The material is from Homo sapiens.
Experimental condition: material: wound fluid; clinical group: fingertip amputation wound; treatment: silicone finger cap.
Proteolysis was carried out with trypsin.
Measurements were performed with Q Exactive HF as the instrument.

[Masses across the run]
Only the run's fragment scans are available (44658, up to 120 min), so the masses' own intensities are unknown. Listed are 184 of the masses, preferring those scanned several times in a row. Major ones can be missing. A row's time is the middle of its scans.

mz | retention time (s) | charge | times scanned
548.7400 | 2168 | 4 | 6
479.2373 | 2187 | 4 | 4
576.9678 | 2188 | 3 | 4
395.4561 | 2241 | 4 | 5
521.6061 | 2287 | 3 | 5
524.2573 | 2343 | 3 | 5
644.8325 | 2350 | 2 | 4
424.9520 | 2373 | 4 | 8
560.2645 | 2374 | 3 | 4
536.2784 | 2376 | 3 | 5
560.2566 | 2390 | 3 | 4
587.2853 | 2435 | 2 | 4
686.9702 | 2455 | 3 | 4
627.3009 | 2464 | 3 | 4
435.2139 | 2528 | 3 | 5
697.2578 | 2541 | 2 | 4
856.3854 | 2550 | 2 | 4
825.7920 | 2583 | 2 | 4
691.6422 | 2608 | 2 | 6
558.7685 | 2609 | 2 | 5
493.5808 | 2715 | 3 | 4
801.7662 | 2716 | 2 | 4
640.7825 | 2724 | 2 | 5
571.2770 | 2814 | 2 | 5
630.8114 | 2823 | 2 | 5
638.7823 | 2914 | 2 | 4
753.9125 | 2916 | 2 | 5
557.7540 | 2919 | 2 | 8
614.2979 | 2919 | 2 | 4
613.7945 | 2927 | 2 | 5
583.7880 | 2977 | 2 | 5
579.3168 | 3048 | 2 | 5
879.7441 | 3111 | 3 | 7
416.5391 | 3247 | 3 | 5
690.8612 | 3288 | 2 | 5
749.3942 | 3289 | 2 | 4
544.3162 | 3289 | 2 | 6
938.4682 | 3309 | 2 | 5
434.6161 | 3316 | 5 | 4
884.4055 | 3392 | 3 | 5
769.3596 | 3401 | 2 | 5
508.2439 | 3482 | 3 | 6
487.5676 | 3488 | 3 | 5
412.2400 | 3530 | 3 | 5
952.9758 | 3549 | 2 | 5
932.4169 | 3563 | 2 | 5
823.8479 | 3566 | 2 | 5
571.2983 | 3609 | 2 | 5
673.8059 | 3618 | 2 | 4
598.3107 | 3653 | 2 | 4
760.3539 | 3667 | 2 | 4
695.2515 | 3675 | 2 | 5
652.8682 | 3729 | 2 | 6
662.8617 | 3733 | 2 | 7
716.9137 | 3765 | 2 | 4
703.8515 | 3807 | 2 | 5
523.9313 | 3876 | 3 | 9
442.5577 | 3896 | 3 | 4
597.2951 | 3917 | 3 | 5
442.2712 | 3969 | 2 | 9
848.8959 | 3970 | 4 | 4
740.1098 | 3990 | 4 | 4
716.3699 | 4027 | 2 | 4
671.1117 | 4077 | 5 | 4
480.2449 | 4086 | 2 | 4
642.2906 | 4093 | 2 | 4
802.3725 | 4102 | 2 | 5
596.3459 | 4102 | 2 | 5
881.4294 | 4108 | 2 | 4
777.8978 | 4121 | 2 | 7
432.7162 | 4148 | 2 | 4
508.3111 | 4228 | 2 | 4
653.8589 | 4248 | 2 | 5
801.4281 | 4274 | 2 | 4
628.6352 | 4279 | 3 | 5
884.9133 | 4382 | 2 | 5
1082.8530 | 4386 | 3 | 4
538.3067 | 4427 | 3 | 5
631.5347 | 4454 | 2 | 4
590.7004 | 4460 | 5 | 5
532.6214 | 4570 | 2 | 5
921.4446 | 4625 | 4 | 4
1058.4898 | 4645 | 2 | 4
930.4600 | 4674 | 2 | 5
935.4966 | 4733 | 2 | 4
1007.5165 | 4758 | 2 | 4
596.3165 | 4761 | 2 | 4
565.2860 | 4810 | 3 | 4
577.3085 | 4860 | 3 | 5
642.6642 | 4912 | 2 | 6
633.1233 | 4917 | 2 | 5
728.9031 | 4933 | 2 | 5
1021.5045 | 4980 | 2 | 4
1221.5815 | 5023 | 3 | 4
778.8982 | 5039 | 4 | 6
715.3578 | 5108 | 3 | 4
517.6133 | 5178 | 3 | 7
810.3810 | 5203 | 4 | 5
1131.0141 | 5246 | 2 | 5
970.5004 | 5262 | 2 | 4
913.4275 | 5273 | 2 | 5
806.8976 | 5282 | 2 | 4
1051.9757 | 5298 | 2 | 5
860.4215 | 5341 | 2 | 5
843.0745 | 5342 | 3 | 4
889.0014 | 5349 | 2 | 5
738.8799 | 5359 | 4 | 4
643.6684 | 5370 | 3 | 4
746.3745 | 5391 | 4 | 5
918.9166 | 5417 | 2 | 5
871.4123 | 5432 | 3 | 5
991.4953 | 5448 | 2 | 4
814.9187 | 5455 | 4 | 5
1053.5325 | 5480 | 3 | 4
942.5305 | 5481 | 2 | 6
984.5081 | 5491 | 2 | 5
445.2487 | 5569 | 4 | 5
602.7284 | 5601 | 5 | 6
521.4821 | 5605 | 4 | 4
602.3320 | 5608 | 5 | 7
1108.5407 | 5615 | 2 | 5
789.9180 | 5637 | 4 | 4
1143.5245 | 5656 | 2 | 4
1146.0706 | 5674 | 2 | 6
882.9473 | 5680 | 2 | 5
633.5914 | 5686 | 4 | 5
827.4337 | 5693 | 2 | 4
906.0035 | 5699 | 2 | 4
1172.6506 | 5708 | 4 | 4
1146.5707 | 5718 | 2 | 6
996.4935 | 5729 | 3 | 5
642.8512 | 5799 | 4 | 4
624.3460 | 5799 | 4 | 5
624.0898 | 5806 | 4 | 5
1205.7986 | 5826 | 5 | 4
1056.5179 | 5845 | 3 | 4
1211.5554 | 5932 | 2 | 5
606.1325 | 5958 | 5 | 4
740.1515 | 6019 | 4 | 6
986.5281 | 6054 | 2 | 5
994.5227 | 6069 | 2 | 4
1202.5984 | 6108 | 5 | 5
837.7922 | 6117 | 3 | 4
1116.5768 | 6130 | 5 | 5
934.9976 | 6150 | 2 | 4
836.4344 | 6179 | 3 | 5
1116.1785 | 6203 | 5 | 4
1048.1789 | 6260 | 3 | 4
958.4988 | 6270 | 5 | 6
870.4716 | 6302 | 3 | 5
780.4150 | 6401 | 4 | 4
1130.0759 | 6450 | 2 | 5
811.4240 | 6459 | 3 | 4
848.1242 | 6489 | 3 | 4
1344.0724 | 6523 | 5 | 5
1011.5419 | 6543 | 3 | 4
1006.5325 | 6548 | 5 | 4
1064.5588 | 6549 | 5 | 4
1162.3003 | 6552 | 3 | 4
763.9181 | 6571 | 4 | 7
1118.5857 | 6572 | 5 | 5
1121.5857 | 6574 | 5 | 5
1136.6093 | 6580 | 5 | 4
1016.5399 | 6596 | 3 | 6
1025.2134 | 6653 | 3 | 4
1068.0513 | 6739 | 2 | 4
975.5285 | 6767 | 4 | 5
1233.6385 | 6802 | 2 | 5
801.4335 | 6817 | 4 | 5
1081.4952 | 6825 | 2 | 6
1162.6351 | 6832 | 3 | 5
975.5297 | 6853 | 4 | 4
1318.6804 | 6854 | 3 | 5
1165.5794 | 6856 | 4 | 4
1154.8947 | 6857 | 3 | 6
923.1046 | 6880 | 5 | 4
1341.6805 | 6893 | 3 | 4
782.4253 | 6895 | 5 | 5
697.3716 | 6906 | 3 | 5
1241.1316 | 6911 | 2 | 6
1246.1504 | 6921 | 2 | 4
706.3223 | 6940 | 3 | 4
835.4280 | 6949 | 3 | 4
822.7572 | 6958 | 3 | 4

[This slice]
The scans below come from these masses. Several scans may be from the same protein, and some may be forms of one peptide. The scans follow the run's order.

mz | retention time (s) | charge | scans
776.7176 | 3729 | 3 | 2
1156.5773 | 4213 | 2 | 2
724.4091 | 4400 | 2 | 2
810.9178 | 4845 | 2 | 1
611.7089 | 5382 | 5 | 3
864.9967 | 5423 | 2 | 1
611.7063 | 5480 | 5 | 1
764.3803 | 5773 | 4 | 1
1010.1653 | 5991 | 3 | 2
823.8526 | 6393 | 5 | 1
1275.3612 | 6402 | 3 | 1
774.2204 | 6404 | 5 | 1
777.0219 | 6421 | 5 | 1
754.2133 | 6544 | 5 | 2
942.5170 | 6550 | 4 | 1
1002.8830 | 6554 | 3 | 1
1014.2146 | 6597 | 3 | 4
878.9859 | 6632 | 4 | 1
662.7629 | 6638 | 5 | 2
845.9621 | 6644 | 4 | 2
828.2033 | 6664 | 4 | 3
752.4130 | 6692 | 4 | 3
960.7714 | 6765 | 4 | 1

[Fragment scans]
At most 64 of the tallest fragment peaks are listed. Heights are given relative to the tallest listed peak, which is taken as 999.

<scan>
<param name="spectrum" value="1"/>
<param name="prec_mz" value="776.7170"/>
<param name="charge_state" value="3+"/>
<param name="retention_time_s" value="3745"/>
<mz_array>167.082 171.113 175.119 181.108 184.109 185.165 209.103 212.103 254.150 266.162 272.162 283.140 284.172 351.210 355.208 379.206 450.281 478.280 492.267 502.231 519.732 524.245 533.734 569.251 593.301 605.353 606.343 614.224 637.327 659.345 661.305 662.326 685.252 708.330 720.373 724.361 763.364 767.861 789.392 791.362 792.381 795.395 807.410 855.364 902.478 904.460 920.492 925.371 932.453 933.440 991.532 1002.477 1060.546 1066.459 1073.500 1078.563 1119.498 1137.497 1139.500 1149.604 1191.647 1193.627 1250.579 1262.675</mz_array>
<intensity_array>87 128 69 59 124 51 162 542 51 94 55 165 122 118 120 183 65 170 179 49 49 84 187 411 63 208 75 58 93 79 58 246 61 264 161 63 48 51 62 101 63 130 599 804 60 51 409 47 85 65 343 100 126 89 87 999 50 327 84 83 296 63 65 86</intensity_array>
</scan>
Interpreted peaks: y10+ = 1078.563 | b8+ = 855.364 | y7+ = 807.410 | internal PN = 212.103 | b11++ = 569.251 | y8+ = 920.492 | y9+ = 991.532 | b11+ = 1137.497 | y11+ = 1191.647 | b7+ = 708.330 | y5+ = 605.353 | b10++ = 533.734 | b4+ = 379.206 | y4+ = 492.267 | b5+ = 478.280 | internal PNA = 283.140 | internal AH = 209.103 | y6+ = 720.373 | b2+ = 171.113 | y10-H2O+ = 1060.546 | internal PN-CO = 184.109 | y2+ = 284.172 | y3+ = 355.208 | b8-CH4SO+ = 791.362 | y2-H2O+ = 266.162 | b10+ = 1066.459 | b11-CH4SO+ = 1073.500 | y12+ = 1262.675 | b12+ = 1250.579 | a5+ = 450.281 | b6+ = 593.301 | y7-H2O+ = 789.392 | y8-H2O+ = 902.478 | internal AH-CO = 181.108 | internal ALS = 272.162 | internal ALS-H2O = 254.150 | b11-H2O+ = 1119.498
Best match: AVAHVDDM[Oxidation]PNALSALSDLHAHK
Certainty: 99%
Source protein: Hemoglobin subunit alpha (HBA1, P69905) (or a close relative)

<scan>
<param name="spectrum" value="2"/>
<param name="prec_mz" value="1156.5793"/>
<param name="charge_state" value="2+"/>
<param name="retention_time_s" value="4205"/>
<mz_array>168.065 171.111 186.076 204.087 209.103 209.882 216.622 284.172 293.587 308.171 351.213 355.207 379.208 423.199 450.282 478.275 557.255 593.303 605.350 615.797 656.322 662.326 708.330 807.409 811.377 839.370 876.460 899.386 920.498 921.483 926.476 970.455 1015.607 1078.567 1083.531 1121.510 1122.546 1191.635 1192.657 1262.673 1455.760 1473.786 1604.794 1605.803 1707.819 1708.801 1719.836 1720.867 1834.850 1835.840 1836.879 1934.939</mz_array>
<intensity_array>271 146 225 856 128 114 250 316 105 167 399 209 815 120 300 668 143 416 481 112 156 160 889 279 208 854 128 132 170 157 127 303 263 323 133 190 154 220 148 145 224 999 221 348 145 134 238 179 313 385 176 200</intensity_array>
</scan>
Relative to scan 1, the neutral mass is about 15.99 Da lighter. The peaks in common include that scan's y2+, y3+, y5+, y7+, y8+, y10+, y11+ and y12+. Moved by the same mass: scan 1's b8+ to 839.370, b11+ to 1121.510.
Interpreted peaks: y14+ = 1473.786 | b7+ = 708.330 | b8+ = 839.370 | b4+ = 379.208 | b5+ = 478.275 | y5+ = 605.350 | b6+ = 593.303 | a4+ = 351.213 | y17+ M+1 = 1835.840 | y15+ M+1 = 1605.803 | y10+ = 1078.567 | y2+ = 284.172 | y17+ = 1834.850 | b19-H2O++ = 970.455 | a5+ = 450.282 | y7+ = 807.409 | y16+ = 1719.836 | y14-H2O+ = 1455.760 | y15+ = 1604.794 | y11+ = 1191.635 | y3+ = 355.207 | a8+ = 811.377 | b11+ = 1121.510 | y8+ = 920.498 | internal VAH = 308.171 | b2+ = 171.111 | b17+ = 1707.819 | y12+ = 1262.673 | b21++ = 1083.531 | internal AH = 209.103 | internal AHVD = 423.199
Best match: AVAHVDDMPNALSALSDLHAHK
Certainty: 99%
Source protein: Hemoglobin subunit alpha (HBA1, P69905) (or a close relative)

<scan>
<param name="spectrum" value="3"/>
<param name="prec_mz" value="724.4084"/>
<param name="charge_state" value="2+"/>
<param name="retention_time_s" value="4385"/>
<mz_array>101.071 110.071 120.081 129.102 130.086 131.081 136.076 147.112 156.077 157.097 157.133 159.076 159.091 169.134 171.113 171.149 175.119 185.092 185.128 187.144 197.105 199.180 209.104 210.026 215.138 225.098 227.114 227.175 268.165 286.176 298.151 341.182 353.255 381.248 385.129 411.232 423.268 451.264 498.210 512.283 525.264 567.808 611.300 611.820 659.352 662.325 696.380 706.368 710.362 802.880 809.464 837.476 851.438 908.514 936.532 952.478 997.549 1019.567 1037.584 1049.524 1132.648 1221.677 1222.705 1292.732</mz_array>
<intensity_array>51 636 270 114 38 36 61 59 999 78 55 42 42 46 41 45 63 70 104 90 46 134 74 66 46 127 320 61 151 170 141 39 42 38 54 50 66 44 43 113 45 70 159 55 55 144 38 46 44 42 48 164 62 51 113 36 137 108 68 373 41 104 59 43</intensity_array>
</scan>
Interpreted peaks: y1+ = 156.077 | imm H = 110.071 | y2+ = 227.114 | internal TLA = 286.176 | b5+ = 611.300 | internal TLA-H2O = 268.165 | y3+ = 298.151 | y9+ = 997.549 | a2+ = 199.180 | internal SH = 225.098 | y5+ = 512.283 | b8+ = 936.532 | b9-H2O+ = 1019.567 | internal LA = 185.128 | internal TL-CO = 187.144 | y2-H2O+ = 209.104 | y10++ = 567.808 | b9+ = 1037.584 | a4+ = 423.268 | b2+ = 227.175 | internal LA-CO = 157.133 | internal SHC[Carbamidomethyl] = 385.129 | y4+ = 411.232 | internal TL = 215.138 | internal SH-CO = 197.105 | b6-H2O+ = 706.368 | b4+ = 451.264 | b12+ = 1292.732 | internal LSHC[Carbamidomethyl] = 498.210 | b10-H2O+ = 1132.648
Best match: LLSHC[Carbamidomethyl]LLVTLAAH
Certainty: 99%
Source protein: Hemoglobin subunit alpha (HBA1, P69905) (or a close relative)

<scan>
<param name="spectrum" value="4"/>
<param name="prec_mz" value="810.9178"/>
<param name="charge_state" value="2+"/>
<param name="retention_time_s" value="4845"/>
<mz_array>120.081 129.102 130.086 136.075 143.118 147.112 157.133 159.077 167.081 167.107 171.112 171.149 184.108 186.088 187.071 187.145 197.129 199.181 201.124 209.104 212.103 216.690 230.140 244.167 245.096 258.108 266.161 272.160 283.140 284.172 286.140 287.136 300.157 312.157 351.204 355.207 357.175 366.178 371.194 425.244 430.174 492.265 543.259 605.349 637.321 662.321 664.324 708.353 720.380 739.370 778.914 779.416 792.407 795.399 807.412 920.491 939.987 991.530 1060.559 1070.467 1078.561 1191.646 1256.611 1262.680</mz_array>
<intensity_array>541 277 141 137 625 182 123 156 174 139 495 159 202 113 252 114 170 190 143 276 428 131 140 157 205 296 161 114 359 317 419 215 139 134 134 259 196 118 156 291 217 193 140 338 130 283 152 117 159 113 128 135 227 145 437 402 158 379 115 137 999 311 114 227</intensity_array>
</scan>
Relative to scan 1, this peptide measures about 707.31 Da lighter. Recurring here: that scan's y5+, y6+, y7+, y8+, y9+, y10+, y11+ and y12+. Moved by the same mass: scan 1's b12+ to 543.259 (b5+ here).
Interpreted peaks: y10+ = 1078.561 | y7+ = 807.412 | y8+ = 920.491 | y9+ = 991.530 | internal PNA = 283.140 | y5+ = 605.349 | y2+ = 284.172 | y11+ = 1191.646 | y1-H2O+ = 129.102 | y3+ = 355.207 | y12+ = 1262.680 | b4+ = 430.174 | b2+ = 245.096 | y4+ = 492.265 | y1+ = 147.112 | y2-H2O+ = 266.161 | y6+ = 720.380 | y1-NH3+ = 130.086 | b5+ = 543.259 | parent-CH4SO++ M+1 = 779.416 | parent-CH4SO++ = 778.914 | b4-CH4SO+ = 366.178 | y10-H2O+ = 1060.559 | internal ALS = 272.160
Best match: M[Oxidation]PNALSALSDLHAHK
Certainty: 85%
Other contenders: none of these - 15%
Source protein: Hemoglobin subunit alpha (HBA1, P69905) (or a close relative)

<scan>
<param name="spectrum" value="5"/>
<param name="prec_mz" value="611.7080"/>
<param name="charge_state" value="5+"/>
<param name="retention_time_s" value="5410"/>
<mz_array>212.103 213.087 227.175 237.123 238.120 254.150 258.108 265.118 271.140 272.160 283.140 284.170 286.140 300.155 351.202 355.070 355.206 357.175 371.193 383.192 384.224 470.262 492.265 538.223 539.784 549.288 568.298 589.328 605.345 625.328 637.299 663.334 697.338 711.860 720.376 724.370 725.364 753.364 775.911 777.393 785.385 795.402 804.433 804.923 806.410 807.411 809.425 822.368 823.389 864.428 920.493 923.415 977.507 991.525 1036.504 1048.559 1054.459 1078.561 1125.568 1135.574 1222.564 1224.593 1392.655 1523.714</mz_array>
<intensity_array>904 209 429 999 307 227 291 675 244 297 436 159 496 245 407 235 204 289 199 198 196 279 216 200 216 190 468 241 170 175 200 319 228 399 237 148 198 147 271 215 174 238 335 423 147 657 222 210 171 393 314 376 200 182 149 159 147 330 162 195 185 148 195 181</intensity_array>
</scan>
Interpreted peaks: nothing assigned
Best match: no confident match

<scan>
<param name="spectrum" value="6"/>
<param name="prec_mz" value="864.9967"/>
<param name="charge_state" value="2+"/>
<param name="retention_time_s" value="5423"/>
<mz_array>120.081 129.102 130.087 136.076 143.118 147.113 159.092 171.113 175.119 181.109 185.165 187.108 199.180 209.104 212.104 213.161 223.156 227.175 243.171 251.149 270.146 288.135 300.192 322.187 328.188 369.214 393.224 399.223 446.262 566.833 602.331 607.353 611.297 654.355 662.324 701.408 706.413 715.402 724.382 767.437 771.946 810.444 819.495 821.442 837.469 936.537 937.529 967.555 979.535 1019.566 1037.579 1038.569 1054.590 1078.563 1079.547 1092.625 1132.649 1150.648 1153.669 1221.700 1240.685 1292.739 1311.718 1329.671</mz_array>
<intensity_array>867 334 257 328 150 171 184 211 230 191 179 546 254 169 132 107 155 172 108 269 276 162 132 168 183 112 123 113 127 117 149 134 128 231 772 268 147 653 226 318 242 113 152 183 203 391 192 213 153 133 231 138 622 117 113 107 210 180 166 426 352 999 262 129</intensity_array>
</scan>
Relative to scan 3, this peptide measures about 281.18 Da heavier. Recurring here: scan 3's b2+, b5+, b8+, b9+ and b12+.
Interpreted peaks: b12+ = 1292.739 | b13++ = 715.402 | y2+ = 187.108 | b11+ = 1221.700 | b8+ = 936.537 | a2+ = 199.180 | b14++ = 771.946 | b9+ = 1037.579 | b6+ = 724.382 | b10-H2O+ = 1132.649 | b7+ = 837.469 | b2+ = 227.175 | internal AHL = 322.187 | b9-H2O+ = 1019.566 | y3+ = 300.192 | b5+ = 611.297 | internal LAAH = 393.224 | b10-H2O++ = 566.833
Best match: LLSHC[Carbamidomethyl]LLVTLAAHLPA
Certainty: 99%
Source protein: Hemoglobin subunit alpha (HBA1, P69905) (or a close relative)

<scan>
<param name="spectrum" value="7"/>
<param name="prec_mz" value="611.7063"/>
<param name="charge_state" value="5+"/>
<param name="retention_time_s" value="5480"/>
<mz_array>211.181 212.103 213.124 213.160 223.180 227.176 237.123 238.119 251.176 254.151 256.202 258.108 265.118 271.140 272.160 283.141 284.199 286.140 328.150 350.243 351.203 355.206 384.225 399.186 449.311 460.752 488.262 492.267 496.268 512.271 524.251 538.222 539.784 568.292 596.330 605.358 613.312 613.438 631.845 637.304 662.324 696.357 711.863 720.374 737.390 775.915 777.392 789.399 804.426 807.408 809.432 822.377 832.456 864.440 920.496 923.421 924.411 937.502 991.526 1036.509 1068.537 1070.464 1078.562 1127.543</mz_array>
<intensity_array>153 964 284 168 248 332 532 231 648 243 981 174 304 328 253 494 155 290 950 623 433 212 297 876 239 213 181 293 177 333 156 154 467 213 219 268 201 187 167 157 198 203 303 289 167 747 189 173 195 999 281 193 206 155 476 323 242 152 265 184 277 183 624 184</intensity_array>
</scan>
Relative to scan 1, this peptide measures about 726.37 Da heavier. Recurring here: scan 1's y3+, y4+, y5+, y6+, y7+, y8+, y9+ and y10+.
Interpreted peaks: y7+ = 807.408 | b3+ = 328.150 | b4+ = 399.186 | y10+ = 1078.562 | internal PNA = 283.141 | y8+ = 920.496 | y10++ = 539.784 | b5+ = 512.271 | b18-H2O++ = 923.421 | y4+ = 492.267 | y6+ = 720.374 | b2+ = 213.124 | y5+ = 605.358 | y9+ = 991.526 | internal ALS = 272.160 | internal ALS-H2O = 254.151 | y11++ = 596.330 | y8++ = 460.752 | y3+ = 355.206 | b6+ = 613.312 | y9++ = 496.268 | internal ADA = 258.108 | y7-H2O+ = 789.399 | y14++ = 737.390 | y12++ = 631.845
Best match: [Acetyl]-VADALTNAVAHVDDM[Oxidation]PNALSALSDLHAHK
Certainty: 80%
Other contenders: [Acetyl]-VADALTNAVAH[Oxidation]VDDMPNALSALSDLHAHK - 5%
Same sequence; the site is what is uncertain.
Source protein: Hemoglobin subunit alpha (HBA1, P69905) (or a close relative)

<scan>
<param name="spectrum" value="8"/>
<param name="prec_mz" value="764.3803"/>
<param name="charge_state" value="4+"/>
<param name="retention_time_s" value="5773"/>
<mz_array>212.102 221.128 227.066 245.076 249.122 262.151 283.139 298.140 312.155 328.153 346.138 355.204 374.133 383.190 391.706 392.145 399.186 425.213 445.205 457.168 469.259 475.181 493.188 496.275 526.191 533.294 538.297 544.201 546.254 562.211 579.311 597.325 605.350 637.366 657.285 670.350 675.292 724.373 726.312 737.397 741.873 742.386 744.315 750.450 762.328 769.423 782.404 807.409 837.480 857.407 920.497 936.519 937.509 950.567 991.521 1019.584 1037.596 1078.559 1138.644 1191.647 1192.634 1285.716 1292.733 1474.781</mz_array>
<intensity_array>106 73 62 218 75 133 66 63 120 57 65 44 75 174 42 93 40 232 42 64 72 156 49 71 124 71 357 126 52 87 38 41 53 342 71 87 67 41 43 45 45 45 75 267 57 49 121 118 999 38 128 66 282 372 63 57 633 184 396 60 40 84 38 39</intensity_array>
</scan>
Interpreted peaks: y10+ = 1078.559 | y8+ = 920.497 | y7+ = 807.409 | y9++ = 496.275 | y9+ = 991.521 | y11+ = 1191.647 | b3+ = 328.153 | y5+ = 605.350 | y14++ = 737.397 | y3+ = 355.204 | b4+ = 399.186
Best match: [Acetyl]-VADALTNAVAHVDDM[Oxidation]PNALSALSDLHAHK
Certainty: 30%
Other contenders: none of these - 70%
Source protein: Hemoglobin subunit alpha (HBA1, P69905) (or a close relative), if the peptide is right

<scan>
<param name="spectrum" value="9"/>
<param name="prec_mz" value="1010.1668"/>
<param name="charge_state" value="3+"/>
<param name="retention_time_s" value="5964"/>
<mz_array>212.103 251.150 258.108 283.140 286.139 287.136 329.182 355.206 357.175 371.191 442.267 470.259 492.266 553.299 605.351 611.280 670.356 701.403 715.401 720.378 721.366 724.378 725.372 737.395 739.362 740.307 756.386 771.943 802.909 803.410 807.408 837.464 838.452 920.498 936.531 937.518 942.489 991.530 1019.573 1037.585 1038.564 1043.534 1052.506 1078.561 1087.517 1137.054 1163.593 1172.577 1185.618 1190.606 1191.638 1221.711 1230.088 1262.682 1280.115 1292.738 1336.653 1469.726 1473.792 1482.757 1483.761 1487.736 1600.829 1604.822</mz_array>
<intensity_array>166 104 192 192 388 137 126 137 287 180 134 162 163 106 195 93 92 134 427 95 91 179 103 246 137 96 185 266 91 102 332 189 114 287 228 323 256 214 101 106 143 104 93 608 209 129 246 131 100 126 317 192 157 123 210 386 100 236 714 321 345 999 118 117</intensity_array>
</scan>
Relative to scan 1, the neutral mass is about 700.35 Da heavier. Recurring here: scan 1's y5+, y6+, y7+, y8+, y9+, y10+, y11+ and y12+.
Interpreted peaks: y14+ = 1473.792 | y10+ = 1078.561 | b3+ = 286.139 | y7+ = 807.408 | y11+ = 1191.638 | y8+ = 920.498 | b4+ = 357.175 | y14++ = 737.395 | y9+ = 991.530 | y24++ = 1280.115 | y20++ = 1087.517 | y5+ = 605.351 | internal ADA = 258.108 | internal PNA = 283.140 | b8+ = 756.386 | internal ADAL = 371.191 | internal PN = 212.103 | y4+ = 492.266 | b5+ = 470.259 | internal TNA = 287.136 | b8-NH3+ = 739.362 | y3+ = 355.206 | a5+ = 442.267 | y22++ = 1172.577 | y21++ = 1137.054 | a4+ = 329.182 | y12+ = 1262.682 | b6-H2O+ = 553.299 | internal LH = 251.150 | y25++ = 1336.653 | y6+ = 720.378
Best match: VADALTNAVAH[Oxidation]VDDM[Oxidation]PNALSALSDLHAHK
Certainty: 65%
Other contenders: none of these - 35%
Source protein: Hemoglobin subunit alpha (HBA1, P69905) (or a close relative), if the peptide is right

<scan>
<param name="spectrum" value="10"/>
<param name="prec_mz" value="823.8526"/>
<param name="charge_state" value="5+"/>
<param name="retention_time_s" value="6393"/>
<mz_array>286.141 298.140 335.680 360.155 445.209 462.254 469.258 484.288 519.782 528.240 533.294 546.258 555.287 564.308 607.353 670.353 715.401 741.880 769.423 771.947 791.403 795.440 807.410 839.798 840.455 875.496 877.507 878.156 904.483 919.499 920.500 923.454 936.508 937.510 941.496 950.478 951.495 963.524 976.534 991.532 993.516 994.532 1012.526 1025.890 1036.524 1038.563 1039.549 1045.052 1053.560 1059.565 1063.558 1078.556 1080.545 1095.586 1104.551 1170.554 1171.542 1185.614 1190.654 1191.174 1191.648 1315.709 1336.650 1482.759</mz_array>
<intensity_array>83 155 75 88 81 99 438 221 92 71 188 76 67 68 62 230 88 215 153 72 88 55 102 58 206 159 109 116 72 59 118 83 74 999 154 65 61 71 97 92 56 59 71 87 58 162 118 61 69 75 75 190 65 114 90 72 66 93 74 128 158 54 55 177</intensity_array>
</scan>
Interpreted peaks: y9+ = 937.510 | y9++ = 469.258 | y6+ = 670.353 | y14++ = 741.880 | y8+ = 840.455 | y5+ = 533.294 | y14+ = 1482.759 | y10+ = 1038.563 | internal PAE = 298.140 | y7+ = 769.423 | y4+ = 462.254 | y11+ = 1185.614 | y10++ = 519.782 | internal PAEF = 445.209 | internal PAEFT = 546.258 | y6++ = 335.680 | y25+++ = 904.483 | y20++ = 1045.052 | y9-H2O+ = 919.499 | y19++ = 994.532
Best match: LRVDPVNFKLLSHC[Carbamidomethyl]LLVTLAAHLPAEFTPAVHASLDK with a sodium ion in place of a proton (+21.982 Da) (unlocalised)
Certainty: 40%
Other contenders: none of these - 60%
Source protein: Hemoglobin subunit alpha (HBA1, P69905) (or a close relative), if the peptide is right

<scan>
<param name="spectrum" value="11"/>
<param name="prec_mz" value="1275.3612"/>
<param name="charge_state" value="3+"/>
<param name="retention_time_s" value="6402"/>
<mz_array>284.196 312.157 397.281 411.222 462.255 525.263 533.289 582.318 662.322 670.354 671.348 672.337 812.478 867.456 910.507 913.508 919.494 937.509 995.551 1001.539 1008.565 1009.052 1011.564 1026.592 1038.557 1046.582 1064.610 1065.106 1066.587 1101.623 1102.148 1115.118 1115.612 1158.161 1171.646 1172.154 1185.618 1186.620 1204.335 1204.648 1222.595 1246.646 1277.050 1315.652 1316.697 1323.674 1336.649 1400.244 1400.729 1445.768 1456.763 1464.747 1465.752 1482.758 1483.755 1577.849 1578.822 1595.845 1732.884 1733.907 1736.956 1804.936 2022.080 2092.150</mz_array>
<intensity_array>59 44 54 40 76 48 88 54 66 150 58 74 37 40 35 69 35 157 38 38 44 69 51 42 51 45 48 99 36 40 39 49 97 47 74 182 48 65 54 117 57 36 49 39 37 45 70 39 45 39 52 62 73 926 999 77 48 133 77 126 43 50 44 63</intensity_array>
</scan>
Interpreted peaks: y14+ M+1 = 1483.755 | y14+ = 1482.758 | b21++ M+1 = 1172.154 | y9+ = 937.509 | y6+ = 670.354 | y15+ = 1595.845 | b20++ M+1 = 1115.612 | y5+ = 533.289 | b29++ = 1577.849 | y16+ = 1732.884 | y4+ = 462.255 | b6+ = 672.337 | b21++ = 1171.646 | y14-NH3+ = 1465.752 | b8+ = 913.508 | y11+ M+1 = 1186.620 | b19+ = 2092.150 | y14-H2O+ = 1464.747 | y10+ = 1038.557 | b20++ = 1115.118 | b5+ = 525.263 | y15-NH3+ = 1578.822 | y11+ = 1185.618 | b19++ = 1046.582 | b3+ = 312.157 | b9+ = 1026.592 | b4+ = 411.222 | b16-NH3++ = 910.507 | y9-H2O+ = 919.494
Best match: VDPVNFKLLSHC[Carbamidomethyl]LLVTLAAHLPAEFTPAVHASLDK
Certainty: 90%
Source protein: Hemoglobin subunit alpha (HBA1, P69905) (or a close relative)

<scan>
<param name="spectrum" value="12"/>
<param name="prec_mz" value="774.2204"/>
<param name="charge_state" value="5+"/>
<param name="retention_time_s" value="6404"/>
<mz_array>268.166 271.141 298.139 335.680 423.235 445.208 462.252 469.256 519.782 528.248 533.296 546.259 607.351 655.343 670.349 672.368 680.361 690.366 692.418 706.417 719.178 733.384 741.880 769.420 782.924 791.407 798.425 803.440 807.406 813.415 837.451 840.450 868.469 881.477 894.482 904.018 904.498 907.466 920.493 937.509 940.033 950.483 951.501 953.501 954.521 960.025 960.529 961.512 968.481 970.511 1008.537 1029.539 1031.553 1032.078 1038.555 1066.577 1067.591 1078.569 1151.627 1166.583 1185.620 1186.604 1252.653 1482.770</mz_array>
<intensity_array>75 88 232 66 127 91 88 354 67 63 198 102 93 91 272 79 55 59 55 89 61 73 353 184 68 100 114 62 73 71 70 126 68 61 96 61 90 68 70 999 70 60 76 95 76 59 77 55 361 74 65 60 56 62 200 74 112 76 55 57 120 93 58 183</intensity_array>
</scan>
Interpreted peaks: y9+ = 937.509 | y9++ = 469.256 | y14++ = 741.880 | y6+ = 670.349 | internal PAE = 298.139 | y10+ = 1038.555 | y5+ = 533.296 | y7+ = 769.420 | y14+ = 1482.770 | y8+ = 840.450 | y11+ = 1185.620 | y15++ = 798.425 | internal PAEFT = 546.259 | internal PAEF = 445.208 | y25+++ = 904.498 | y4+ = 462.252 | internal PAV = 268.166 | b29+++ = 1066.577 | y9-NH3+ = 920.493 | y10++ = 519.782 | y6++ = 335.680 | b15-NH3++ = 881.477
Best match: [Carbamyl]-VDPVNFKLLSHC[Carbamidomethyl]LLVTLAAHLPAEFTPAVHASLDK
Certainty: 25%
Other contenders: VDPVNFK[Carbamyl]LLSHC[Carbamidomethyl]LLVTLAAHLPAEFTPAVHASLDK - 10%; none of these - 65%
Same sequence; the site is what is uncertain.
Source protein: Hemoglobin subunit alpha (HBA1, P69905) (or a close relative), if the peptide is right

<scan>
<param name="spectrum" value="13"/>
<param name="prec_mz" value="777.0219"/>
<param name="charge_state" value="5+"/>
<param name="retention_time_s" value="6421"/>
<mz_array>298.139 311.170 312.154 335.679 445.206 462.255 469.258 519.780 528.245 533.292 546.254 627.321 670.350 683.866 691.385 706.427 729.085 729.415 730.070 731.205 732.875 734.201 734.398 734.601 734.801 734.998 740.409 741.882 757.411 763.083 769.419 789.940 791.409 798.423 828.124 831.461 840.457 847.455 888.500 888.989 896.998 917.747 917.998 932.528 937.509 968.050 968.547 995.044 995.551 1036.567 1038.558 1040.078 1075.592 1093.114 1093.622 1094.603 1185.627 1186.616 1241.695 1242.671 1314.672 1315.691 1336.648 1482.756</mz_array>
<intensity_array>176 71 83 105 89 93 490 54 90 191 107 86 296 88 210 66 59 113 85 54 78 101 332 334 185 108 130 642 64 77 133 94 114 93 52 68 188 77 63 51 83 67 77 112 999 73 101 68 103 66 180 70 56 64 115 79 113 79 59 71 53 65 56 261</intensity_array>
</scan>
Interpreted peaks: y9+ = 937.509 | y14++ = 741.882 | y9++ = 469.258 | y33^5 M+2 = 734.601 | y33^5 M+1 = 734.398 | y6+ = 670.350 | y14+ = 1482.756 | y5+ = 533.292 | y8+ = 840.457 | y33^5 M+3 = 734.801 | y10+ = 1038.558 | internal PAE = 298.139 | y7+ = 769.419 | y11+ = 1185.627 | internal PAEFT = 546.254 | y6++ = 335.679 | b17-NH3++ = 995.551 | y33^5 = 734.201 | y4+ = 462.255 | y15++ = 798.423 | internal PAEF = 445.206 | b3+ = 312.154 | b15++ = 896.998 | y14-H2O++ = 732.875 | b14++ = 847.455 | internal PVN = 311.170 | b17-H2O++ = 995.044 | y10++ = 519.780 | y12+ = 1314.672
Best match: VDPVNFK[Carbamidomethyl]LLSHC[Carbamidomethyl]LLVTLAAHLPAEFTPAVHASLDK
Certainty: 20%
Other contenders: VDPVNFKLLSH[Carbamidomethyl]C[Carbamidomethyl]LLVTLAAHLPAEFTPAVHASLDK - 15%; none of these - 65%
Same sequence; the site is what is uncertain.
Source protein: Hemoglobin subunit alpha (HBA1, P69905) (or a close relative), if the peptide is right

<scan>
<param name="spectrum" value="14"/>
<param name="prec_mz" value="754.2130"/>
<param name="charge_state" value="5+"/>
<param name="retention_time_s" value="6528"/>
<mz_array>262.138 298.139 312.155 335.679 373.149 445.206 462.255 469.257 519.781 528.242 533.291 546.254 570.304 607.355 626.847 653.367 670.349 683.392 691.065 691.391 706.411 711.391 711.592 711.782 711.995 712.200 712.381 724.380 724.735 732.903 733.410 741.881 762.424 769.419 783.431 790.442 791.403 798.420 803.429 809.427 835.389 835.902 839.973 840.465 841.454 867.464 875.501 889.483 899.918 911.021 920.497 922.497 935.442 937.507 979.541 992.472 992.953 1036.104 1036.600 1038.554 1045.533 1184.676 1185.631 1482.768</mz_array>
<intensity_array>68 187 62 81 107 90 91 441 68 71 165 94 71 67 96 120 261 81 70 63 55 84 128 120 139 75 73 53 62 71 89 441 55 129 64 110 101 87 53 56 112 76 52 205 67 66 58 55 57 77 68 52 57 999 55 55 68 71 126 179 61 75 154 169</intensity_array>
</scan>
Relative to scan 11, this peptide measures about 57.03 Da lighter. The peaks in common include scan 11's b3+, y4+, y5+, y6+, y9+, y10+, y11+ and y14+.
Interpreted peaks: y9+ = 937.507 | y9++ = 469.257 | y14++ = 741.881 | y6+ = 670.349 | y8+ = 840.465 | internal PAE = 298.139 | y10+ = 1038.554 | y14+ = 1482.768 | y5+ = 533.291 | y11+ = 1185.631 | y7+ = 769.419 | y33^5 M+1 = 711.592 | b14++ = 790.442 | internal PAEFT = 546.254 | y4+ = 462.255 | internal PAEF = 445.206 | y15++ = 798.420 | y33^5 = 711.391 | y6++ = 335.679 | y10++ = 519.781 | y2+ = 262.138 | b20+++ = 724.735 | b3+ = 312.155 | b21+++ = 762.424 | b15++ = 839.973
Best match: VDPVNFKLLSHCLLVTLAAHLPAEFTPAVHASLDK
Certainty: 90%
Source protein: Hemoglobin subunit alpha (HBA1, P69905) (or a close relative)

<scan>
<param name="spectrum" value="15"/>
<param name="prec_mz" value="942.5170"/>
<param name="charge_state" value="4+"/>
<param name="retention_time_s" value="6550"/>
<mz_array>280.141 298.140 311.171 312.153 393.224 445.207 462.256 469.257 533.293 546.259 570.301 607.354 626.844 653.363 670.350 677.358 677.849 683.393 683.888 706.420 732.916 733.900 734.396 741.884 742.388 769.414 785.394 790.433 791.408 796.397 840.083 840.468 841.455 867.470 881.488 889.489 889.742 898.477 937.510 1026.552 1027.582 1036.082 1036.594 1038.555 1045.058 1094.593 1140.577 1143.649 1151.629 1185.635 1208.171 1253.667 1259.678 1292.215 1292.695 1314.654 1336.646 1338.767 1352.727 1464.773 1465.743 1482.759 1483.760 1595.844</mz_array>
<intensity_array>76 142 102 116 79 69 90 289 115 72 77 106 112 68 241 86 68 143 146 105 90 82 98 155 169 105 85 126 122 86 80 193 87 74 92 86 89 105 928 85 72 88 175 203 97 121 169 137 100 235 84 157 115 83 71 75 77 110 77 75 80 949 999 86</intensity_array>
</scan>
Same neutral mass as scan 14, at another charge and at about the same time. Shared peaks include that scan's y7+, y8+, y9+, y9++, y10+, y11+, y14+ and y14++.
Interpreted peaks: y14+ M+1 = 1483.760 | y14+ = 1482.759 | y9+ = 937.510 | y9++ = 469.257 | y6+ = 670.350 | y11+ = 1185.635 | y10+ = 1038.555 | y8+ = 840.468 | y14++ M+1 = 742.388 | y14++ = 741.884 | internal PAE = 298.140 | b14++ = 790.433 | y21++ = 1094.593 | b3+ = 312.153 | y5+ = 533.293 | y7+ = 769.414 | internal PVN = 311.171 | b13++ M+1 = 734.396 | y20++ = 1045.058 | b16-H2O++ = 881.488 | y4+ = 462.256 | y15+ = 1595.844 | b12++ = 677.358 | b13++ = 733.900 | y14-NH3+ = 1465.743 | internal LAAH = 393.224 | b12-NH3+ = 1336.646 | internal AAH = 280.141 | y12+ = 1314.654 | y14-H2O+ = 1464.773 | internal PAEFT = 546.259 | internal PAEF = 445.207
Best match: VDPVNFKLLSHCLLVTLAAHLPAEFTPAVHASLDK
Certainty: 90%
Source protein: Hemoglobin subunit alpha (HBA1, P69905) (or a close relative)

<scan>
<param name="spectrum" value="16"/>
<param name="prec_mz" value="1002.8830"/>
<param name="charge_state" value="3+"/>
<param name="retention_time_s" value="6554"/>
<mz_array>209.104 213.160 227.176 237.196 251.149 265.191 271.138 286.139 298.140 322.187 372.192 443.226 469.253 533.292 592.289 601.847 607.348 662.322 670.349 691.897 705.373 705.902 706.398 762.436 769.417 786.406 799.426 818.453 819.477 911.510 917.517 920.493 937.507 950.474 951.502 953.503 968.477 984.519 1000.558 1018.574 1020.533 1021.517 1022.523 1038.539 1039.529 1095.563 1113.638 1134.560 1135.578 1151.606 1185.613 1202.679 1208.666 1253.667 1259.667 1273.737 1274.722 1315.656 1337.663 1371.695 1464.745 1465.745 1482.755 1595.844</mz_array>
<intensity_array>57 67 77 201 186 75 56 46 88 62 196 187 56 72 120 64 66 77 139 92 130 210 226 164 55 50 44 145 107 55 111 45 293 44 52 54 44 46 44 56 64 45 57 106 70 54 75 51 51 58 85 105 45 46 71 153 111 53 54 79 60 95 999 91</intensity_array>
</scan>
Interpreted peaks: y14+ = 1482.755 | y9+ = 937.507 | b13++ = 706.398 | internal HL = 251.149 | y6+ = 670.349 | b12+ = 1274.722 | y10+ = 1038.539 | y14-NH3+ = 1465.745 | y15+ = 1595.844 | internal PAE = 298.140 | y11+ = 1185.613 | b2+ = 227.176 | y5+ = 533.292 | internal LV = 213.160 | y10-H2O+ = 1020.533 | internal AHL = 322.187 | y14-H2O+ = 1464.745 | y10-NH3+ M+1 = 1022.523 | internal AH = 209.104 | y9++ = 469.253 | b17++ = 911.510 | y7+ = 769.417 | y10-NH3+ = 1021.517 | y9-NH3+ = 920.493
Best match: LLSHC[Carbamidomethyl]LLVT[Dehydrated]LAAHLPAEFTPAVHASLDK
Certainty: 20%
Other contenders: LLS[Dehydrated]HC[Carbamidomethyl]LLVTLAAHLPAEFTPAVHASLDK - 15%; none of these - 65%
Same sequence; the site is what is uncertain.
Source protein: Hemoglobin subunit alpha (HBA1, P69905) (or a close relative), if the peptide is right

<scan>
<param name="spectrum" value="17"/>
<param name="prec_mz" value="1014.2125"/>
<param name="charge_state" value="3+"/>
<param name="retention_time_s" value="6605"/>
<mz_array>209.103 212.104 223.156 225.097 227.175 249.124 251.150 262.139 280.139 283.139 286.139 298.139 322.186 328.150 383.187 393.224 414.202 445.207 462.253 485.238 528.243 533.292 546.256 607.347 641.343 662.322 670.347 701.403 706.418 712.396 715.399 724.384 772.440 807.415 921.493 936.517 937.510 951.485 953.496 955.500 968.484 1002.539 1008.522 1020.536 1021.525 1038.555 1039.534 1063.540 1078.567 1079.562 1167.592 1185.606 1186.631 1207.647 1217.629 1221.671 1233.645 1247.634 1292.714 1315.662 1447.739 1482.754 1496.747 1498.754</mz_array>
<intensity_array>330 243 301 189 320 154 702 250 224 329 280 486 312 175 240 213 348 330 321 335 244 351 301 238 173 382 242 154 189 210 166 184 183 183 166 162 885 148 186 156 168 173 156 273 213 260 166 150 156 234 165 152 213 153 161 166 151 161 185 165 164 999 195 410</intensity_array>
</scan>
Relative to scan 14, this peptide measures about 726.41 Da lighter. Recurring here: scan 14's y2+, y4+, y5+, y6+, y9+, y10+ and y11+.
Interpreted peaks: y9+ = 937.510 | y14+ = 1498.754 | y5+ = 533.292 | y4+ = 462.253 | b2+ = 227.175 | internal AHL = 322.186 | y10-H2O+ = 1020.536 | y10+ = 1038.555 | y2+ = 262.139 | y6+ = 670.347 | internal AAH = 280.139 | y10-NH3+ = 1021.525 | internal LAAH = 393.224 | b12+ = 1292.714 | b6+ = 724.384 | y19++ = 1002.539 | b13++ = 715.399 | b27++ = 1447.739 | b8+ = 936.517 | parent-NH3+++ = 1008.522 | y11+ = 1185.606
Best match: LLSHC[Carbamidomethyl]LLVTLAAHLP[Oxidation]AEFTPAVHASLDK
Certainty: 60%
Other contenders: LLSHC[Carbamidomethyl]LLVTLAAH[Oxidation]LPAEFTPAVHASLDK - 10%; none of these - 30%
Same sequence; the site is what is uncertain.
Source protein: Hemoglobin subunit alpha (HBA1, P69905) (or a close relative), if the peptide is right

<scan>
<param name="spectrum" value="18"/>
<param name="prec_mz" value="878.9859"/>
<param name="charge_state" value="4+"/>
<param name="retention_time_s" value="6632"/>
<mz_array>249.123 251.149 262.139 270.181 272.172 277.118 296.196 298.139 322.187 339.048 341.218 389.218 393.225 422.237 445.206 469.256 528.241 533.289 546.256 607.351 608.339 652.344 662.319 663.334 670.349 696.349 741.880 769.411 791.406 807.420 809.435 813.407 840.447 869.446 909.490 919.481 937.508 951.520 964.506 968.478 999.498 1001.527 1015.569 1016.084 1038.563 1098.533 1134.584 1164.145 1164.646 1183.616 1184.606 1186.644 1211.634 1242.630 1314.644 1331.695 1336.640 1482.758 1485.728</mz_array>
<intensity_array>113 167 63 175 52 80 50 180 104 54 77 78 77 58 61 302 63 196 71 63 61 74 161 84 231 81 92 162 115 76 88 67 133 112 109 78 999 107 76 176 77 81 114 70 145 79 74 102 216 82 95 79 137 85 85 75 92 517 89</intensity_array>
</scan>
Compared with scan 14, this peptide measures about 254.11 Da lighter. The peaks in common include scan 14's y6+, y7+, y8+, y9+, y9++, y10+, y14+ and y14++.
Interpreted peaks: y9+ = 937.508 | y14+ = 1482.758 | y9++ = 469.256 | y6+ = 670.349 | b21++ = 1164.646 | y5+ = 533.289 | internal PAE = 298.139 | internal HL = 251.149 | y7+ = 769.411 | y10+ = 1038.563 | y8+ = 840.447 | internal FT = 249.123 | internal AHL = 322.187 | y14++ = 741.880 | y12+ = 1314.644 | internal EF = 277.118 | y9-H2O+ = 919.481 | b7-NH3++ = 393.225 | y6-H2O+ = 652.344 | internal PAEFT = 546.256 | b18++ = 1016.084 | y2+ = 262.139 | internal PAEF = 445.206
Best match: VNFKLLSHC[Carbamidomethyl]LLVTLAAHLPAEFTPAVHASLDK
Certainty: 90%
Source protein: Hemoglobin subunit alpha (HBA1, P69905) (or a close relative)

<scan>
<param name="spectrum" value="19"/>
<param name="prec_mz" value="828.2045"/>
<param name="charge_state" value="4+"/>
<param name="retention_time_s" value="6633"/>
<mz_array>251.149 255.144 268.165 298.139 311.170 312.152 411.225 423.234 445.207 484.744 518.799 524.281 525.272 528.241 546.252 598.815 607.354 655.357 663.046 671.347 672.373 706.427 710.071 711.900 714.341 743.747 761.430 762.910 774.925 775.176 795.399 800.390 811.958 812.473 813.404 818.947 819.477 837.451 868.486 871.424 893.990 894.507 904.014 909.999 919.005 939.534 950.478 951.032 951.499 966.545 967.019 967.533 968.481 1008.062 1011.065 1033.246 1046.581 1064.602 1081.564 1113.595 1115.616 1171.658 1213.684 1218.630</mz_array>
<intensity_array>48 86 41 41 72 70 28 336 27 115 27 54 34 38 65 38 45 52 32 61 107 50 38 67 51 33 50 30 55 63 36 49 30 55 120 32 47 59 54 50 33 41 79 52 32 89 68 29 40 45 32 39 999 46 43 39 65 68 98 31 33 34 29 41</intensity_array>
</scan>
Relative to scan 11, the neutral mass is about 514.27 Da lighter. Recurring here: that scan's b3+, b4+, b5+, b19++ and b21++. Moved by the same mass: scan 11's y9+ to 423.234 (y4+ here), y10+ to 524.281 (y5+ here), y11+ to 671.347 (y6+ here), y14+ to 968.481 (y9+ here), y15+ to 1081.564 (y10+ here).
Interpreted peaks: y9+ = 968.481 | y4+ = 423.234 | y9++ = 484.744 | y10+ = 1081.564 | y2+ = 255.144 | internal PVN = 311.170 | b3+ = 312.152 | y9-H2O+ = 950.478 | internal PAEFT = 546.252 | b19++ = 1046.581 | y6+ = 671.347 | y16++ = 837.451 | b15++ = 868.486 | y5+ = 524.281 | b16-H2O++ = 909.999 | y8+ = 871.424 | y7+ = 800.390 | internal HL = 251.149 | b17-H2O++ = 966.545 | b18++ = 1011.065 | y11+ = 1218.630 | internal PAV = 268.165 | internal PAE = 298.139 | b21++ = 1171.658 | b5+ = 525.272 | y17++ = 893.990 | b20+++ = 743.747 | b16++ = 919.005 | b14++ = 818.947 | b17-NH3++ = 967.019 | b4+ = 411.225 | internal PAEF = 445.207
Best match: VDPVNFKLLSHC[Carbamidomethyl]LLVTLAAHLPAEFTPAVH
Certainty: 99%
Source protein: Hemoglobin subunit alpha (HBA1, P69905) (or a close relative)

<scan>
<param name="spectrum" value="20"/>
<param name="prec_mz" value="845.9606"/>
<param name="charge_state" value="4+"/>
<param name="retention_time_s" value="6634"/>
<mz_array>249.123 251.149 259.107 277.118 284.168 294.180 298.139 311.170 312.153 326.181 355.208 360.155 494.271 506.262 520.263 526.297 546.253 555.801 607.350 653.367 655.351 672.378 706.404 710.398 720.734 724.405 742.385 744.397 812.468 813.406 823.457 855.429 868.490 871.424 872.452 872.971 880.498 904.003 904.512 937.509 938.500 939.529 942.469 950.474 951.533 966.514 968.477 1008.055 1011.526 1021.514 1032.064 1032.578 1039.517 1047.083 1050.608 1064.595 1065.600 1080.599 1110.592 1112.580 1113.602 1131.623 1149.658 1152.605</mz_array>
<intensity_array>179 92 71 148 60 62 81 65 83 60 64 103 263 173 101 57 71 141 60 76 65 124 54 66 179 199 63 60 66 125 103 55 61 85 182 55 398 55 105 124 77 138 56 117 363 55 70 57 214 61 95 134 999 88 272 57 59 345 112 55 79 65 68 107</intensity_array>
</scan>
Against scan 19, this peptide measures about 71.02 Da heavier. The peaks in common include that scan's b3+ and b15++. Shifted by that mass, divided by the ion's charge: that scan's y6+ to 742.385 (y7+ here), y7+ to 871.424 (y8+ here), y8+ to 942.469 (y9+ here), y9+ to 1039.517 (y10+ here), y9++ to 520.263 (y10++ here).
Interpreted peaks: y10+ = 1039.517 | y5+ = 494.271 | y11+ = 1152.605 | y10++ = 520.263 | y8+ = 871.424 | b3+ = 312.153 | internal PAE = 298.139 | internal PAEFT = 546.253 | internal PVN = 311.170 | y7+ = 742.385 | b15++ = 868.490 | y10-H2O+ = 1021.514 | y3+ = 326.181 | y9+ = 942.469 | y17++ = 872.971
Best match: VDPVNFKLLSHC[Carbamidomethyl]LLVTLAAHLPAEFTPAVHA
Certainty: 90%
Source protein: Hemoglobin subunit alpha (HBA1, P69905) (or a close relative)

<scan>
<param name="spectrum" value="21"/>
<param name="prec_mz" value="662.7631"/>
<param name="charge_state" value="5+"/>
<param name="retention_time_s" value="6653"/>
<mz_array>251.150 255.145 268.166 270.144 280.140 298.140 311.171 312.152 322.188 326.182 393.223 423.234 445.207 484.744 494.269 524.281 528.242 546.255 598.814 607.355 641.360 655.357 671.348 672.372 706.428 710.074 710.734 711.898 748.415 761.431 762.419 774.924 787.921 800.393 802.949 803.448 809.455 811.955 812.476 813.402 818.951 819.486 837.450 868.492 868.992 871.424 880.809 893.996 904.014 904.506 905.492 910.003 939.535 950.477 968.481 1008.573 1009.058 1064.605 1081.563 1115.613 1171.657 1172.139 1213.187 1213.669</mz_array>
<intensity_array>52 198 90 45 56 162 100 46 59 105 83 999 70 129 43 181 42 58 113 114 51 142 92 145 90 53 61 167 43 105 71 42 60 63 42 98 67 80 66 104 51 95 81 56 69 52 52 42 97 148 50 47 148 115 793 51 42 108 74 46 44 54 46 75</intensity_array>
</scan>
Same neutral mass as scan 19, at another charge and at about the same time. The peaks in common include that scan's y6+, y7+, y8+, y9+, y9++, y10+, y16++ and y17++.
Interpreted peaks: y4+ = 423.234 | y9+ = 968.481 | y2+ = 255.145 | y5+ = 524.281 | internal PAE = 298.140 | y9++ = 484.744 | y9-H2O+ = 950.477 | y3+ = 326.182 | internal PVN = 311.171 | y6+ = 671.348 | internal PAV = 268.166 | internal LAAH = 393.223 | y16++ = 837.450 | y10+ = 1081.563 | internal PAEF = 445.207 | b15++ M+1 = 868.992 | y7+ = 800.393 | y15++ = 787.921 | internal AHL = 322.188 | internal PAEFT = 546.255 | internal AAH = 280.140 | b15++ = 868.492 | y8+ = 871.424 | internal HL = 251.150 | b14++ = 818.951 | b9-H2O+ = 1008.573 | b16-H2O++ = 910.003 | b3+ = 312.152 | internal TPA = 270.144 | b21++ = 1171.657 | y17++ = 893.996
Best match: VDPVNFKLLSHC[Carbamidomethyl]LLVTLAAHLPAEFTPAVH
Certainty: 90%
Source protein: Hemoglobin subunit alpha (HBA1, P69905) (or a close relative)

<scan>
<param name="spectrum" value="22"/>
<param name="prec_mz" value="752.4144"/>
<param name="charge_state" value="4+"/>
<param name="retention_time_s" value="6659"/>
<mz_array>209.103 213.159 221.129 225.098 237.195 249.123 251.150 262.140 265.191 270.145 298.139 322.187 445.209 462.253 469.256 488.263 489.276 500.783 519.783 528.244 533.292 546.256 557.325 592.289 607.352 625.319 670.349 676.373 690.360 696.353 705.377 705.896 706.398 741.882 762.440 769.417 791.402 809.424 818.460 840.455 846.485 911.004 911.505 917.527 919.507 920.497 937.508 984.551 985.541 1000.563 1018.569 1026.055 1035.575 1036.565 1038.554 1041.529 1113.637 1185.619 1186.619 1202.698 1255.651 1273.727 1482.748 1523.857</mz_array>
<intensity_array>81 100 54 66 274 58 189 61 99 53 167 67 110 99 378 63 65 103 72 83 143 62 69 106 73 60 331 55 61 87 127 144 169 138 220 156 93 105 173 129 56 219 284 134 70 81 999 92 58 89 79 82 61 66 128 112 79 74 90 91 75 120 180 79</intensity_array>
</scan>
Interpreted peaks: y9+ = 937.508 | y9++ = 469.256 | y6+ = 670.349 | b17++ = 911.505 | internal HL = 251.150 | y14+ = 1482.748 | b13++ = 706.398 | internal PAE = 298.139 | y7+ = 769.417 | y5+ = 533.292 | y14++ = 741.882 | y8+ = 840.455 | y10+ = 1038.554 | internal PAEF = 445.209 | internal LV = 213.159 | y4+ = 462.253 | y11+ M+1 = 1186.619 | internal AH = 209.103 | y11+ = 1185.619 | y10++ = 519.783 | y9-H2O+ = 919.507 | internal AHL = 322.187 | internal SH = 225.098 | internal PAEFT = 546.256 | b19++ = 1035.575 | y2+ = 262.140 | internal FT = 249.123 | internal FT-CO = 221.129 | internal TPA = 270.145
Best match: LLSHC[Carbamidomethyl]LLVT[Dehydrated]LAAHLPAEFTPAVHASLDK
Certainty: 20%
Other contenders: LLS[Dehydrated]HC[Carbamidomethyl]LLVTLAAHLPAEFTPAVHASLDK - 15%; none of these - 65%
Same sequence; the site is what is uncertain.
Source protein: Hemoglobin subunit alpha (HBA1, P69905) (or a close relative), if the peptide is right

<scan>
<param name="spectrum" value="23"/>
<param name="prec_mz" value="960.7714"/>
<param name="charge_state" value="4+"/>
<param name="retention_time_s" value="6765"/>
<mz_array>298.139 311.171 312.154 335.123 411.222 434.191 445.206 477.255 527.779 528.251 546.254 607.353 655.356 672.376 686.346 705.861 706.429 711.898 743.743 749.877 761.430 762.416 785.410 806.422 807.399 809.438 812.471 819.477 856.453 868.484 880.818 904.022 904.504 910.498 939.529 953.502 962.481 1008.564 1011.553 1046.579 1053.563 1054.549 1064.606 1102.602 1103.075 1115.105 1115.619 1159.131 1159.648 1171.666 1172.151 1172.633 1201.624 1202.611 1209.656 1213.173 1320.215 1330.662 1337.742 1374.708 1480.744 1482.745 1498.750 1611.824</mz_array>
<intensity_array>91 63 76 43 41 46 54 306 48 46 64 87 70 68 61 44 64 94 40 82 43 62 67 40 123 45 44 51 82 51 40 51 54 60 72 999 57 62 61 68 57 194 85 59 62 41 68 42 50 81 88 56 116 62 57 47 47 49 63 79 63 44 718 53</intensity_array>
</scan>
Interpreted peaks: y9+ = 953.502 | y14+ = 1498.750 | y9++ = 477.255 | y10+ = 1054.549 | y11+ = 1201.624 | internal PAE = 298.139 | y8+ = 856.453 | y14++ = 749.877 | b21++ = 1171.666 | b3+ = 312.154 | b19++ = 1046.579 | y7+ = 785.410 | internal PAEFT = 546.254 | y14-H2O+ = 1480.744 | internal PVN = 311.171 | y6+ = 686.346 | b16-NH3++ = 910.498 | y21++ = 1102.602 | internal PAEF = 445.206 | y15+ = 1611.824 | b15++ = 868.484 | y12+ = 1330.662 | y10++ = 527.779 | b24++ = 1320.215 | b12++ = 705.861 | y22++ = 1159.131 | b20++ = 1115.105 | b4+ = 411.222 | b20+++ = 743.743 | y15++ = 806.422
Best match: VDPVNFKLLSHC[Carbamidomethyl]LLVTLAAHLPAEFTPAVH[Oxidation]ASLDK
Certainty: 35%
Other contenders: none of these - 65%
Source protein: Hemoglobin subunit alpha (HBA1, P69905) (or a close relative), if the peptide is right

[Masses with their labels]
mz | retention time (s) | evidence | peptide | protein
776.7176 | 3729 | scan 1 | AVAHVDDM[Oxidation]PNALSALSDLHAHK | HBA1 (or a close relative)
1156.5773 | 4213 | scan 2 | AVAHVDDMPNALSALSDLHAHK | HBA1 (or a close relative)
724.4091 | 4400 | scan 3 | LLSHC[Carbamidomethyl]LLVTLAAH | HBA1 (or a close relative)
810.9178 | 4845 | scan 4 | M[Oxidation]PNALSALSDLHAHK | HBA1 (or a close relative)
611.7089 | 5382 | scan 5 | unlabelled | -
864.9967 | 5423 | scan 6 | LLSHC[Carbamidomethyl]LLVTLAAHLPA | HBA1 (or a close relative)
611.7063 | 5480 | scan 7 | [Acetyl]-VADALTNAVAHVDDM[Oxidation]PNALSALSDLHAHK (site uncertain) | HBA1 (or a close relative)
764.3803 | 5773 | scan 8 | [Acetyl]-VADALTNAVAHVDDM[Oxidation]PNALSALSDLHAHK (only a guess) | HBA1 (or a close relative), if the peptide is right
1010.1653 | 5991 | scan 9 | VADALTNAVAH[Oxidation]VDDM[Oxidation]PNALSALSDLHAHK (uncertain) | HBA1 (or a close relative), if the peptide is right
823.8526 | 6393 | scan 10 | LRVDPVNFKLLSHC[Carbamidomethyl]LLVTLAAHLPAEFTPAVHASLDK and a sodium ion in place of a proton (+21.982 Da), position not fixed by the fragments (only a guess) | HBA1 (or a close relative), if the peptide is right
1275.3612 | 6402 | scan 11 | VDPVNFKLLSHC[Carbamidomethyl]LLVTLAAHLPAEFTPAVHASLDK | HBA1 (or a close relative)
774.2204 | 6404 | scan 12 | [Carbamyl]-VDPVNFKLLSHC[Carbamidomethyl]LLVTLAAHLPAEFTPAVHASLDK (only a guess) | HBA1 (or a close relative), if the peptide is right
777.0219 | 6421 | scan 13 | VDPVNFK[Carbamidomethyl]LLSHC[Carbamidomethyl]LLVTLAAHLPAEFTPAVHASLDK (only a guess) | HBA1 (or a close relative), if the peptide is right
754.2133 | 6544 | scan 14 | VDPVNFKLLSHCLLVTLAAHLPAEFTPAVHASLDK | HBA1 (or a close relative)
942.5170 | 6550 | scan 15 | VDPVNFKLLSHCLLVTLAAHLPAEFTPAVHASLDK | HBA1 (or a close relative)
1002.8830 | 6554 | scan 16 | LLSHC[Carbamidomethyl]LLVT[Dehydrated]LAAHLPAEFTPAVHASLDK (only a guess) | HBA1 (or a close relative), if the peptide is right
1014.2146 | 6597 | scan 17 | LLSHC[Carbamidomethyl]LLVTLAAHLP[Oxidation]AEFTPAVHASLDK (uncertain) | HBA1 (or a close relative), if the peptide is right
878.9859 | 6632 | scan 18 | VNFKLLSHC[Carbamidomethyl]LLVTLAAHLPAEFTPAVHASLDK | HBA1 (or a close relative)
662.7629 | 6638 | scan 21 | VDPVNFKLLSHC[Carbamidomethyl]LLVTLAAHLPAEFTPAVH | HBA1 (or a close relative)
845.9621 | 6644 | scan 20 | VDPVNFKLLSHC[Carbamidomethyl]LLVTLAAHLPAEFTPAVHA | HBA1 (or a close relative)
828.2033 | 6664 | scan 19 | VDPVNFKLLSHC[Carbamidomethyl]LLVTLAAHLPAEFTPAVH | HBA1 (or a close relative)
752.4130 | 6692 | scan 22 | LLSHC[Carbamidomethyl]LLVT[Dehydrated]LAAHLPAEFTPAVHASLDK (only a guess) | HBA1 (or a close relative), if the peptide is right
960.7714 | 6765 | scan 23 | VDPVNFKLLSHC[Carbamidomethyl]LLVTLAAHLPAEFTPAVH[Oxidation]ASLDK (only a guess) | HBA1 (or a close relative), if the peptide is right

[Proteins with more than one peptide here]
- Scans 1, 2, 3, 4, 6, 7, 11, 14, 15, 18, 19, 20 and 21: 9 peptides of Hemoglobin subunit alpha (HBA1, P69905). These scans cover residues 63-91 and 94-128 of its 142 residues. Scans 8, 9, 10, 12, 13, 16, 17, 22 and 23 may belong here too.